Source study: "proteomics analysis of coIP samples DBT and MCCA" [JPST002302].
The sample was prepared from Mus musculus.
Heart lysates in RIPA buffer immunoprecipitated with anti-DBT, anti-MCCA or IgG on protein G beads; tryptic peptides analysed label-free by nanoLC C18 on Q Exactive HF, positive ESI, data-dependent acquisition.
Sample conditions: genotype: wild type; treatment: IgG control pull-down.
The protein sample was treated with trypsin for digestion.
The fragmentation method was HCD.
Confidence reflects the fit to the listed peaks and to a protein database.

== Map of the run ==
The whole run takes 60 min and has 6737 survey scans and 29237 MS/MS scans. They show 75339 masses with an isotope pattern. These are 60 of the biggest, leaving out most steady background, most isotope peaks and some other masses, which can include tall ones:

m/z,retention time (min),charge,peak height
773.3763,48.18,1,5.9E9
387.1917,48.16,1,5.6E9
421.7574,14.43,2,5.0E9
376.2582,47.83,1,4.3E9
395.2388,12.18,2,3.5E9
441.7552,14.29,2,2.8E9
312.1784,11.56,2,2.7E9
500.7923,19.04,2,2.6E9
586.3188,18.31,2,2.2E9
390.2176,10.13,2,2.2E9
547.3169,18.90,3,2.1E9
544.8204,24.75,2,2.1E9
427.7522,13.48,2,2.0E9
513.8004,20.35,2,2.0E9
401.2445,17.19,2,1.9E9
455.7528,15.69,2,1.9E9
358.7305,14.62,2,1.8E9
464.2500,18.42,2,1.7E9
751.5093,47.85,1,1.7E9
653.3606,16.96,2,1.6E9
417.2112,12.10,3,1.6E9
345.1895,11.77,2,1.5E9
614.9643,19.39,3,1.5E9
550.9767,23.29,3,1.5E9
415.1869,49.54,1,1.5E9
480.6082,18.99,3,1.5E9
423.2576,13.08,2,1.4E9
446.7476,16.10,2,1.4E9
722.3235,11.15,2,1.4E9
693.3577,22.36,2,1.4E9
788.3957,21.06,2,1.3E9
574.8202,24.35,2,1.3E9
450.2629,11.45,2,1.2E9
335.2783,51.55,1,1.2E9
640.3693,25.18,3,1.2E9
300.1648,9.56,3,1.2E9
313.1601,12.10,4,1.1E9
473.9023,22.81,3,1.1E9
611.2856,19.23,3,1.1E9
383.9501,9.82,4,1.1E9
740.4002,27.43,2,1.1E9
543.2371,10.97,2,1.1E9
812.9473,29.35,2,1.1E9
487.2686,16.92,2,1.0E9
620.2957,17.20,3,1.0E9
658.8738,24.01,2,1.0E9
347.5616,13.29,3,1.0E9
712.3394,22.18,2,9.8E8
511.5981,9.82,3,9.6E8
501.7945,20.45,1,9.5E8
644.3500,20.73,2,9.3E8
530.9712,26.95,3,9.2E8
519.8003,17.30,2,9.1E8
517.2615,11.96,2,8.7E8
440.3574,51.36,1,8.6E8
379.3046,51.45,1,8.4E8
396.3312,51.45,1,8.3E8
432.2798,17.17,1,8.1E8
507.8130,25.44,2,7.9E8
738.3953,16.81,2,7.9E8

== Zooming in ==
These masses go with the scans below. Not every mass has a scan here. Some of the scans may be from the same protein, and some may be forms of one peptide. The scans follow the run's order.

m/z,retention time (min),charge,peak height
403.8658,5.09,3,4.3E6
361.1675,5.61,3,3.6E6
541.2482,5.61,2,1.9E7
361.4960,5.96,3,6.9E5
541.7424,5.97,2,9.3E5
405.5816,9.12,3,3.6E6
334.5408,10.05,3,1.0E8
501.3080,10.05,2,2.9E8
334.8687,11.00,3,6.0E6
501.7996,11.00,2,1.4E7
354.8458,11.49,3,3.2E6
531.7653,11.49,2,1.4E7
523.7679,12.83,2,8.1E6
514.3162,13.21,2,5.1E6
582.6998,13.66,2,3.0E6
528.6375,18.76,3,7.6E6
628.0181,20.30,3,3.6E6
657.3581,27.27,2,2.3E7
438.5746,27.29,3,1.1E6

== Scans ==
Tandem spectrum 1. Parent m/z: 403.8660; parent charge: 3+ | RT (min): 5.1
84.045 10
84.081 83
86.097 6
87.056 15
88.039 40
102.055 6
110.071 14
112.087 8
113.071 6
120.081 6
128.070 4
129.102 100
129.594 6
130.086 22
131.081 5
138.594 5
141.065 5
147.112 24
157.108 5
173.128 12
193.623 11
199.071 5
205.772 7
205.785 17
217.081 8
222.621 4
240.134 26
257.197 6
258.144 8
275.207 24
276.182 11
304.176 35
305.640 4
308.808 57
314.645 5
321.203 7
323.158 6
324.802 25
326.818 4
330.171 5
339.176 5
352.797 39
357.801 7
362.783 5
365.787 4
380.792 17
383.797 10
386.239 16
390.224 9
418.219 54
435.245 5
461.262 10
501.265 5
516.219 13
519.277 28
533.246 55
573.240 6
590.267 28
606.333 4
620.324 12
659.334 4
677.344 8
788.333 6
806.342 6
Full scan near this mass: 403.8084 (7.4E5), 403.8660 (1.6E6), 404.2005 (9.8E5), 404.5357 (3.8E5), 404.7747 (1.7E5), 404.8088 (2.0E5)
Shortlist:
1. RFNDGTDEKK [99%]
Ion assignments: immonium E-H2O (84.045), immonium K-NH3 (84.081), immonium N (87.056), immonium D (88.039), immonium E (102.055), immonium R-NH3 (112.087), immonium F (120.081), y1-H2O (129.102), y2-NH3 2+ (129.594), y1-NH3 (130.086), y1 (147.112), y3-H2O 2+ (193.623), y2-H2O (257.197), y2 (275.207), a2 (276.182), b2 (304.176), y6-H2O 2+ (330.171), y6 2+ (339.176), y3-H2O (386.239), a3 (390.224), b3 (418.219), y4-H2O (501.265), b4-NH3 (516.219), y4 (519.277), b4 (533.246), b5-NH3 (573.240), b5 (590.267), y5 (620.324), y6-H2O (659.334), y6 (677.344), b7-H2O (788.333), b7 (806.342)

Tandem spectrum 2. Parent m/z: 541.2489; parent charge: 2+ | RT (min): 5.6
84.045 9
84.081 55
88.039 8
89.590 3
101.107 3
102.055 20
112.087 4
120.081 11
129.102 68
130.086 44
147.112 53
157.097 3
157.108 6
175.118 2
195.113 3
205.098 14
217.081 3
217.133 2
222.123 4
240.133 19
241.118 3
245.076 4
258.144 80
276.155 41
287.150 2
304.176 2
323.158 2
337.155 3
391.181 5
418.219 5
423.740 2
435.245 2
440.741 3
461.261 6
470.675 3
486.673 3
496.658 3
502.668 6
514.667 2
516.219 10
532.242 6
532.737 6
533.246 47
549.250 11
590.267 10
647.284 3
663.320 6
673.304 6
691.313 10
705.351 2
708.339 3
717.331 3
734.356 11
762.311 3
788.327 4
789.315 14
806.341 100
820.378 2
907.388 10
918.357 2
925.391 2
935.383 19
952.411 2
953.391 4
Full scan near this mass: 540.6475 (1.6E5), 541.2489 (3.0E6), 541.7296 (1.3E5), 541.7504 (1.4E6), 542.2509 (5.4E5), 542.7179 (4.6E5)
Against scan 1, this peptide measures about 128.09 Da lighter. Shared peaks include that scan's b2, b3, b4, b5, b7 and y1. Shifted by that mass: scan 1's y4 to 391.181 (y3 here), y6 to 549.250 (y5 here).
Shortlist:
1. RFNDGTDEK [99%]
Ion assignments: immonium E-H2O (84.045), immonium K-NH3 (84.081), immonium D (88.039), immonium K (101.107), immonium E (102.055), immonium R-NH3 (112.087), immonium F (120.081), y1-H2O (129.102), y1-NH3 (130.086), y1 (147.112), int(TD) (217.081), int(DE) (245.076), y2-H2O (258.144), y2 (276.155), b2-NH3 (287.150), b2 (304.176), b6-H2O 2+ (337.155), y3 (391.181), b3 (418.219), b4-NH3 (516.219), prec-H2O 2+ (532.242), prec-NH3 2+ (532.737), b4 (533.246), y5 (549.250), b5 (590.267), a6 (663.320), b6-H2O (673.304), b6 (691.313), b7-H2O (788.327), b7-NH3 (789.315), b7 (806.341), a8 (907.388), b8-NH3 (918.357), y8 (925.391), b8 (935.383)

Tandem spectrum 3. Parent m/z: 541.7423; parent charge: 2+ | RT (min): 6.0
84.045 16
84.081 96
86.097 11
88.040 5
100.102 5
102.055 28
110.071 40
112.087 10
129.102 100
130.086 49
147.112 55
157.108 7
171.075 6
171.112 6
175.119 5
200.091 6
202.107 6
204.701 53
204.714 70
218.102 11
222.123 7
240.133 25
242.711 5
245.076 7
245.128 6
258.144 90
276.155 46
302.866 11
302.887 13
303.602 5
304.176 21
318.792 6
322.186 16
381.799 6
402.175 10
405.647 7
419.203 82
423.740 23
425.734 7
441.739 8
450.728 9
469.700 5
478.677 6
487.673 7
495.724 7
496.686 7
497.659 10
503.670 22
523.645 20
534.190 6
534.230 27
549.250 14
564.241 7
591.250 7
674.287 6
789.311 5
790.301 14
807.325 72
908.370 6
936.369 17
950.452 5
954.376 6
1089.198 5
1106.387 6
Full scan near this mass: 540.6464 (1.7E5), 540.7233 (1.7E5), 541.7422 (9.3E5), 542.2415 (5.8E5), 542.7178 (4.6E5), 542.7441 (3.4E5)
Compared with scan 2, this peptide measures about 0.99 Da heavier. The peaks in common include scan 2's b2, y1, y2 and y5. Moved by the same mass: that scan's b3 to 419.203, b4 to 534.230, b5 to 591.250, b7 to 807.325, b8 to 936.369.
Shortlist:
1. RFN(deam)DGTDEK [99%]
Ion assignments: immonium E-H2O (84.045), immonium K-NH3 (84.081), immonium D (88.040), immonium E (102.055), immonium R-NH3 (112.087), y1-H2O (129.102), y1-NH3 (130.086), y1 (147.112), int(DE) (245.076), y2-H2O (258.144), y2 (276.155), b2 (304.176), b3-NH3 (402.175), b3 (419.203), b4 (534.230), y5 (549.250), b5 (591.250), b6-H2O (674.287), b7-H2O (789.311), b7-NH3 (790.301), b7 (807.325), a8 (908.370), b8 (936.369)

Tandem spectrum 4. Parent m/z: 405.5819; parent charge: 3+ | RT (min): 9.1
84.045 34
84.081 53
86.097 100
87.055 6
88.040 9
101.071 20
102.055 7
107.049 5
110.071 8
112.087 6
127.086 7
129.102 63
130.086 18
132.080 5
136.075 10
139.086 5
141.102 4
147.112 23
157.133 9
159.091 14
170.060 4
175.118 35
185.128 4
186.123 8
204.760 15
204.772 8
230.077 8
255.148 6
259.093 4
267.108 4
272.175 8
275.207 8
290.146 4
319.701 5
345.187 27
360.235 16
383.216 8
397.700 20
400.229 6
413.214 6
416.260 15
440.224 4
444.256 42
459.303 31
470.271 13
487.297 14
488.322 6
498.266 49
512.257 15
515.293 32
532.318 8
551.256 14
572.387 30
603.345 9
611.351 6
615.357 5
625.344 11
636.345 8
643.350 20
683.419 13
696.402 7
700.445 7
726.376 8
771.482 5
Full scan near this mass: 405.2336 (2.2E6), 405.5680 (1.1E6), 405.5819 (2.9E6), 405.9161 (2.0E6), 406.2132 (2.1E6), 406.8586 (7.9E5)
Shortlist:
1. RSTVAQLVK(cam)R [90%]
Ion assignments: immonium Q-NH3 (84.045), immonium L/I (86.097), immonium Q (101.071), immonium R-NH3 (112.087), y1 (175.118), b3 (345.187), y2 (360.235), a4 (416.260), b4 (444.256), y3 (459.303), a5 (487.297), b5-NH3 (498.266), b5 (515.293), y4 (572.387), a6 (615.357), b6-H2O (625.344), b6 (643.350), y5-NH3 (683.419), y5 (700.445), y6 (771.482)

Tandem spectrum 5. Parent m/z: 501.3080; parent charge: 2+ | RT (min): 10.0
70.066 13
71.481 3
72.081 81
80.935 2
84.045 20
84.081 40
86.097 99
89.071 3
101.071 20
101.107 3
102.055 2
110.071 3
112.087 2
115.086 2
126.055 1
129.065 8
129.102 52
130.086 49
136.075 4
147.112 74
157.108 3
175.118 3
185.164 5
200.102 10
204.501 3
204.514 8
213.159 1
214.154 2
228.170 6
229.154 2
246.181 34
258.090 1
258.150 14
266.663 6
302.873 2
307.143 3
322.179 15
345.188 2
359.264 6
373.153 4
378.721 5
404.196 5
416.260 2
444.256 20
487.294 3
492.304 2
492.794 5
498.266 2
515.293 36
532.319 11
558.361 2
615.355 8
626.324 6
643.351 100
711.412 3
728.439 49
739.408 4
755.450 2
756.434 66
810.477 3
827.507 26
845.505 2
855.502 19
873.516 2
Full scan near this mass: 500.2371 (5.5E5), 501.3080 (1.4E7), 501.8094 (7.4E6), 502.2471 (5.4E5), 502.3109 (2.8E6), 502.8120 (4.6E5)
Against scan 4, this peptide measures about 213.12 Da lighter. Recurring here: scan 4's b3, b4, b5 and b6. Moved by the same mass: scan 4's y2 to 147.112 (y1 here), y3 to 246.181 (y2 here), y4 to 359.264 (y3 here), y6 to 558.361 (y5 here).
Shortlist:
1. RSTVAQLVK [99%]
Ion assignments: immonium V (72.081), immonium Q-NH3 (84.045), immonium K-NH3 (84.081), immonium L/I (86.097), immonium Q (101.071), immonium K (101.107), immonium R-NH3 (112.087), y1-H2O (129.102), y1-NH3 (130.086), y1 (147.112), int(LV-CO) (185.164), int(AQ) (200.102), int(LV) (213.159), y2-H2O (228.170), y2-NH3 (229.154), y2 (246.181), b5 2+ (258.150), b6 2+ (322.179), b3 (345.188), y3 (359.264), b7 2+ (378.721), a4 (416.260), b4 (444.256), a5 (487.294), prec-H2O 2+ (492.304), prec-NH3 2+ (492.794), b5-NH3 (498.266), b5 (515.293), y5 (558.361), a6 (615.355), b6-NH3 (626.324), b6 (643.351), a7 (728.439), b7-NH3 (739.408), b7 (756.434), a8 (827.507), y8 (845.505), b8 (855.502)

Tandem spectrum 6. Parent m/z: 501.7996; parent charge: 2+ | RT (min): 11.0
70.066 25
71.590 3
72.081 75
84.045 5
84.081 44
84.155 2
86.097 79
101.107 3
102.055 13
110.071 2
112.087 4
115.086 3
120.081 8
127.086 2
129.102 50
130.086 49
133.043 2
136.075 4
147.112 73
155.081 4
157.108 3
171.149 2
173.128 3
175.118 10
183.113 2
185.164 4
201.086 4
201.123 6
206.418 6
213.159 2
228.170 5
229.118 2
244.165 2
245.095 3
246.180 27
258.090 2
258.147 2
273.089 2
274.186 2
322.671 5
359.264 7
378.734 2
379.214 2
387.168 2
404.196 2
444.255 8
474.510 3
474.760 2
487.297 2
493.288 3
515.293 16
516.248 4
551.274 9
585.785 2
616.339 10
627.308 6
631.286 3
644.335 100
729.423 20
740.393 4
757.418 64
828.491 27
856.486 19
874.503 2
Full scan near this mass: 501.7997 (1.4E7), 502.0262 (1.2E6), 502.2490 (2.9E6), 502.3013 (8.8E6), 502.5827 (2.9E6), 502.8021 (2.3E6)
Against scan 5, the neutral mass is about 0.98 Da heavier. Shared peaks include scan 5's b4, b5, b5 2+, y1, y2 and y3. Shifted by that mass, divided by the ion's charge: scan 5's b6 to 644.335, b6 2+ to 322.671, b7 to 757.418, b7 2+ to 379.214, b8 to 856.486.
Shortlist:
1. RSTVAQ(deam)LVK [99%]
Ion assignments: immonium V (72.081), immonium K-NH3 (84.081), immonium L/I (86.097), immonium K (101.107), immonium R-NH3 (112.087), y1-H2O (129.102), y1-NH3 (130.086), y1 (147.112), int(TV-CO) (173.128), int(TV-H2O) (183.113), int(LV-CO) (185.164), int(AQ(deam)) (201.086), int(TV) (201.123), int(LV) (213.159), y2-H2O (228.170), y2 (246.180), b5 2+ (258.147), b6 2+ (322.671), y3 (359.264), b7 2+ (379.214), b4 (444.255), a5 (487.297), prec-NH3 2+ (493.288), b5 (515.293), a6 (616.339), b6-NH3 (627.308), b6 (644.335), a7 (729.423), b7-NH3 (740.393), b7 (757.418), a8 (828.491), b8 (856.486)

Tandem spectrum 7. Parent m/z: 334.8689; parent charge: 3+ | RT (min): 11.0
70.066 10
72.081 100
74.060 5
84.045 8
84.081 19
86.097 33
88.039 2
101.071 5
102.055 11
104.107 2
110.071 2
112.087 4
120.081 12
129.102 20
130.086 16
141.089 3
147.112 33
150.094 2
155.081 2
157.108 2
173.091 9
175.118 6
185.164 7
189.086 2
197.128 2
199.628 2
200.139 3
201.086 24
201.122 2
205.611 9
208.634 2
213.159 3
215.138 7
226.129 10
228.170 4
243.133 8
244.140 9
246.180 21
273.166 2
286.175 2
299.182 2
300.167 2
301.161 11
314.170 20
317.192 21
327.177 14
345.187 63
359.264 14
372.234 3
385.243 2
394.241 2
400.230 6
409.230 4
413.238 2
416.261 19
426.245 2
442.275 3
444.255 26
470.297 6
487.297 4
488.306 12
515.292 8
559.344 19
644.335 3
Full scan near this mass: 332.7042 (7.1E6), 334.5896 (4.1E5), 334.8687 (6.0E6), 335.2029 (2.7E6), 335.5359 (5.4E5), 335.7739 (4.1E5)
The same neutral mass as scan 6, in a different charge state and at about the same time. The peaks in common include scan 6's b4, b5, b6, y1, y2 and y3.
Shortlist:
1. RSTVAQ(deam)LVK [99%]
Ion assignments: immonium V (72.081), y1 2+ (74.060), immonium K-NH3 (84.081), immonium L/I (86.097), immonium R-NH3 (112.087), y1-H2O (129.102), y1-NH3 (130.086), y1 (147.112), int(AQ(deam)-CO) (173.091), int(LV-CO) (185.164), int(ST) (189.086), int(AQ(deam)) (201.086), int(TV) (201.122), int(LV) (213.159), int(Q(deam)L-CO) (215.138), b2-H2O (226.129), y2-H2O (228.170), int(Q(deam)L) (243.133), b2 (244.140), y2 (246.180), int(AQ(deam)L) (314.170), a3 (317.192), b3-H2O (327.177), b3 (345.187), y3 (359.264), int(VAQ(deam)L) (413.238), a4 (416.261), b4-H2O (426.245), b4 (444.255), y4-H2O (470.297), a5 (487.297), y4 (488.306), b5 (515.292), y5 (559.344), b6 (644.335)

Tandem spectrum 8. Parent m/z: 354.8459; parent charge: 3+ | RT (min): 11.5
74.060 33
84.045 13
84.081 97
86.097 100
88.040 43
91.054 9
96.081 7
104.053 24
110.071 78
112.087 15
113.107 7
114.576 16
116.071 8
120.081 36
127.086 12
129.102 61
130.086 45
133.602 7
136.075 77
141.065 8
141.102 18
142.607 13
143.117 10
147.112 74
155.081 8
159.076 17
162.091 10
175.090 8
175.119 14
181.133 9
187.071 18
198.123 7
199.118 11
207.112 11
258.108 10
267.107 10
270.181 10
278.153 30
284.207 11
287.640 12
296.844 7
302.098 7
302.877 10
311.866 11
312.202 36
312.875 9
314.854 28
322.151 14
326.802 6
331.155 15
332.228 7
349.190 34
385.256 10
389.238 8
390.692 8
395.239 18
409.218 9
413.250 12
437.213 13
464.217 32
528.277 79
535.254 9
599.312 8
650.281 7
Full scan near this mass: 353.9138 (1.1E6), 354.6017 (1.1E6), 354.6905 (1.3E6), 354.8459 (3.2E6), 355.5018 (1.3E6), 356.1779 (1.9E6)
Shortlist:
1. (ac)-RLTDADAMK [85%]
Ion assignments: y1 2+ (74.060), immonium K-NH3 (84.081), immonium L/I (86.097), immonium D (88.040), immonium M (104.053), immonium R-NH3 (112.087), y1-H2O (129.102), y1-NH3 (130.086), y1 (147.112), int(DA-CO) (159.076), int(DA) (187.071), b3-H2O 2+ (198.123), b1 (199.118), int(ADA) (258.108), y2 (278.153), a2 (284.207), int(DAD) (302.098), b2 (312.202), y3 (349.190), a3 (385.256), b3-H2O (395.239), b3 (413.250), y4 (464.217), b4 (528.277), y5 (535.254), b5 (599.312), y6 (650.281)

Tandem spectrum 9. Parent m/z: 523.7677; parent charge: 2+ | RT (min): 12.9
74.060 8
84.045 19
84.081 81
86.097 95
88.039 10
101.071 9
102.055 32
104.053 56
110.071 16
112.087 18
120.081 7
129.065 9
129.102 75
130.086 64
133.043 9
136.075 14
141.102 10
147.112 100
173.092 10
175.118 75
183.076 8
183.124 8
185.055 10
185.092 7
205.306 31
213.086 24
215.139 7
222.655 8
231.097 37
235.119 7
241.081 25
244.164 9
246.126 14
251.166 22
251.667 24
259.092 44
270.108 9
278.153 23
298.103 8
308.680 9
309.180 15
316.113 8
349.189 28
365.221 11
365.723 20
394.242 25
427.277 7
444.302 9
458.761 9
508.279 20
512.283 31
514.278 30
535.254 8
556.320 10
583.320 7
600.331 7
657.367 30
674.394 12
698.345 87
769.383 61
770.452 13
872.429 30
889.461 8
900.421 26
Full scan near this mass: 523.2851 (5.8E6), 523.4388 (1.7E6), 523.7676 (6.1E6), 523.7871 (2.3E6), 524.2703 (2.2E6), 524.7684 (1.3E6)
Against scan 8, this peptide measures about 16.00 Da lighter. Shared peaks include scan 8's y1, y2, y3 and y5. Shifted by that mass: that scan's b1 to 183.124, b4 to 512.283, b5 to 583.320.
Shortlist:
1. (+26)-RLTDADAMK [80%]
Ion assignments: immonium T (74.060), immonium K-NH3 (84.081), immonium L/I (86.097), immonium D (88.039), immonium M (104.053), immonium R-NH3 (112.087), y1-H2O (129.102), y1-NH3 (130.086), y1 (147.112), b1 (183.124), y2 (278.153), y3 (349.189), b4 (512.283), y5 (535.254), b5 (583.320), b6 (698.345), b7 (769.383), a8 (872.429), b8 (900.421)

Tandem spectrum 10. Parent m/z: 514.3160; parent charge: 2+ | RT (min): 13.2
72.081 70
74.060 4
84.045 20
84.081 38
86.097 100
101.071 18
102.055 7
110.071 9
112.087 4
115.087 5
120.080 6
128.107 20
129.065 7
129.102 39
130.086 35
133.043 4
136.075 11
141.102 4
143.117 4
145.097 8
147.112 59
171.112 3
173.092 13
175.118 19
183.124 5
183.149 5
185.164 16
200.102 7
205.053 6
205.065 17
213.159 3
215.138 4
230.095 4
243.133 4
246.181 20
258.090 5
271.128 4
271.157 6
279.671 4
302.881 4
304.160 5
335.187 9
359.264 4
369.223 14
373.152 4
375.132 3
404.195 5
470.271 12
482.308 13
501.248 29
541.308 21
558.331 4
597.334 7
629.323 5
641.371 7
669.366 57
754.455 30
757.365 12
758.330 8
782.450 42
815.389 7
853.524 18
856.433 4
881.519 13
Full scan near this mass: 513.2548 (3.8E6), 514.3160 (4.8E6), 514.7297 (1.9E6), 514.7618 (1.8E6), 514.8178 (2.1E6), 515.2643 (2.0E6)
Shortlist:
1. (+26)-RSTVAQLVK [40%]
Ion assignments: immonium V (72.081), immonium T (74.060), immonium Q-NH3 (84.045), immonium K-NH3 (84.081), immonium L/I (86.097), immonium Q (101.071), immonium R-NH3 (112.087), y1-H2O (129.102), y1-NH3 (130.086), int(VA-CO) (143.117), y1 (147.112), int(VA) (171.112), b1 (183.124), int(LV-CO) (185.164), int(AQ) (200.102), int(LV) (213.159), y2 (246.181), b5 2+ (271.157), b6 2+ (335.187), y3 (359.264), b4 (470.271), b5 (541.308), a6 (641.371), b6 (669.366), a7 (754.455), b7 (782.450), a8 (853.524), b8 (881.519)

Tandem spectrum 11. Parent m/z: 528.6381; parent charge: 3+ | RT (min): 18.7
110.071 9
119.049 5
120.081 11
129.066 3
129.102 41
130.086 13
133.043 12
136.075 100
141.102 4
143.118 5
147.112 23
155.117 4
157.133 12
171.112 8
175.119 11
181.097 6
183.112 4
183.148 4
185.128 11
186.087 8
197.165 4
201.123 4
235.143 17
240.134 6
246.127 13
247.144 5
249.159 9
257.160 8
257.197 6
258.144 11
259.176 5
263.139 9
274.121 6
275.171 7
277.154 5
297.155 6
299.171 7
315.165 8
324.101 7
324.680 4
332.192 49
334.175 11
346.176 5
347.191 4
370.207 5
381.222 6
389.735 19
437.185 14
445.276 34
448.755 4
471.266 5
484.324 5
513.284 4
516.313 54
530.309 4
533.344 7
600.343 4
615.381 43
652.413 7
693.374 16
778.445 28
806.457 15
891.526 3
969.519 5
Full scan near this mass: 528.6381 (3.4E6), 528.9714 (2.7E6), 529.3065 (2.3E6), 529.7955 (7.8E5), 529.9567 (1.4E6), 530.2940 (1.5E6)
Shortlist:
1. KKLYC(cam)IYVAIGQK [99%]
Ion assignments: b2 2+ (129.102), y1-NH3 (130.086), immonium C(cam) (133.043), immonium Y (136.075), int(VA-CO) (143.118), y1 (147.112), int(AI-CO) (157.133), int(VA) (171.112), int(AI) (185.128), int(GQ) (186.087), int(YV-CO) (235.143), int(C(cam)I-CO) (246.127), int(LY-CO) (249.159), y2-H2O (257.160), b2 (257.197), y2-NH3 (258.144), int(YV) (263.139), int(C(cam)I) (274.121), y2 (275.171), int(LY) (277.154), int(IGQ) (299.171), y3-NH3 (315.165), int(YC(cam)) (324.101), y3 (332.192), int(YVA) (334.175), b5 2+ (347.191), int(AIGQ) (370.207), int(LYC(cam)) (437.185), y4 (445.276), y5 (516.313), b4 (533.344), y6 (615.381), b5 (693.374), y7 (778.445), b6 (806.457), y8 (891.526), b7 (969.519)

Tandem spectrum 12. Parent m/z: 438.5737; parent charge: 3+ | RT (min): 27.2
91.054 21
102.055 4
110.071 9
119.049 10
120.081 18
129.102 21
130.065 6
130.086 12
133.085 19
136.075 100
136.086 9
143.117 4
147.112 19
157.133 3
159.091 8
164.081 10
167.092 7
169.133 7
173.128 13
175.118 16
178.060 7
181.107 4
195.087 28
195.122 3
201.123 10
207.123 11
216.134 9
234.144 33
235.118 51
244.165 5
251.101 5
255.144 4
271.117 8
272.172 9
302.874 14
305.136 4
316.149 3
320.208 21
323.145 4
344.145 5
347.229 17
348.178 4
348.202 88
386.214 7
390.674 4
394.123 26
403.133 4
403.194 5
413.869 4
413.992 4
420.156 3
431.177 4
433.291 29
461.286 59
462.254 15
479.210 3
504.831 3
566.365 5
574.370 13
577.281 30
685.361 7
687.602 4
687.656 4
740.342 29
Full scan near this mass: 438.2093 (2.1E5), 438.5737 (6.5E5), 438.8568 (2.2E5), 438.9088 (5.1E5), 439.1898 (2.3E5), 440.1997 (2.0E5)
Shortlist:
1. (+26)-HALIIYDDLSK [90%]
Ion assignments: immonium H (110.071), y1-H2O (129.102), y1-NH3 (130.086), immonium Y (136.075), a1 (136.086), y1 (147.112), b1 (164.081), int(LS-CO) (173.128), int(LS) (201.123), a2 (207.123), y2-H2O (216.134), y2 (234.144), b2 (235.118), int(DLS) (316.149), a3 (320.208), int(DDL) (344.145), y3 (347.229), b3 (348.202), int(YDD) (394.123), int(DDLS) (431.177), a4 (433.291), b4 (461.286), y4 (462.254), b5 (574.370), y5 (577.281), y6 (740.342)

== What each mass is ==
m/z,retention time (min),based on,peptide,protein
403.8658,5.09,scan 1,RFNDGTDEKK,Atp5f1a
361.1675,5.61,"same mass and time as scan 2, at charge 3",RFNDGTDEK,Atp5f1a
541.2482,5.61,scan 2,RFNDGTDEK,Atp5f1a
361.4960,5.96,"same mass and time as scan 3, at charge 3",RFN(deam)DGTDEK,Atp5f1a
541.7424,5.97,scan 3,RFN(deam)DGTDEK,Atp5f1a
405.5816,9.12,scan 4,RSTVAQLVK(cam)R,Atp5f1a
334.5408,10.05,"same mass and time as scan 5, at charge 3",RSTVAQLVK,Atp5f1a
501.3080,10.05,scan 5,RSTVAQLVK,Atp5f1a
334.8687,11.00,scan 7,RSTVAQ(deam)LVK,Atp5f1a
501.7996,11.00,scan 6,RSTVAQ(deam)LVK,Atp5f1a
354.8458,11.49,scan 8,(ac)-RLTDADAMK,Atp5f1a
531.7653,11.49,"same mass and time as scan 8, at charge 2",(ac)-RLTDADAMK,Atp5f1a
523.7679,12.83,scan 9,(+26)-RLTDADAMK (uncertain),"Atp5f1a, if the peptide is right"
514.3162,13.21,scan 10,(+26)-RSTVAQLVK (only a guess),"Atp5f1a, if the peptide is right"
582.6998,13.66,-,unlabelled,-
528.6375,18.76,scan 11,KKLYC(cam)IYVAIGQK,Atp5f1a
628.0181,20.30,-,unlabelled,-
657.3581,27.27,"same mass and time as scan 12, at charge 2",(+26)-HALIIYDDLSK,Atp5f1a
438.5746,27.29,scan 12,(+26)-HALIIYDDLSK,Atp5f1a

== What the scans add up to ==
- Scans 1, 2, 3, 4, 5, 6, 7, 8, 11 and 12: 7 peptides of ATP synthase F(1) complex subunit alpha, mitochondrial (Atp5f1a, Q03265). These scans cover residues 231-270 and 306-316 of its 553 residues. Scans 9 and 10 may belong here too.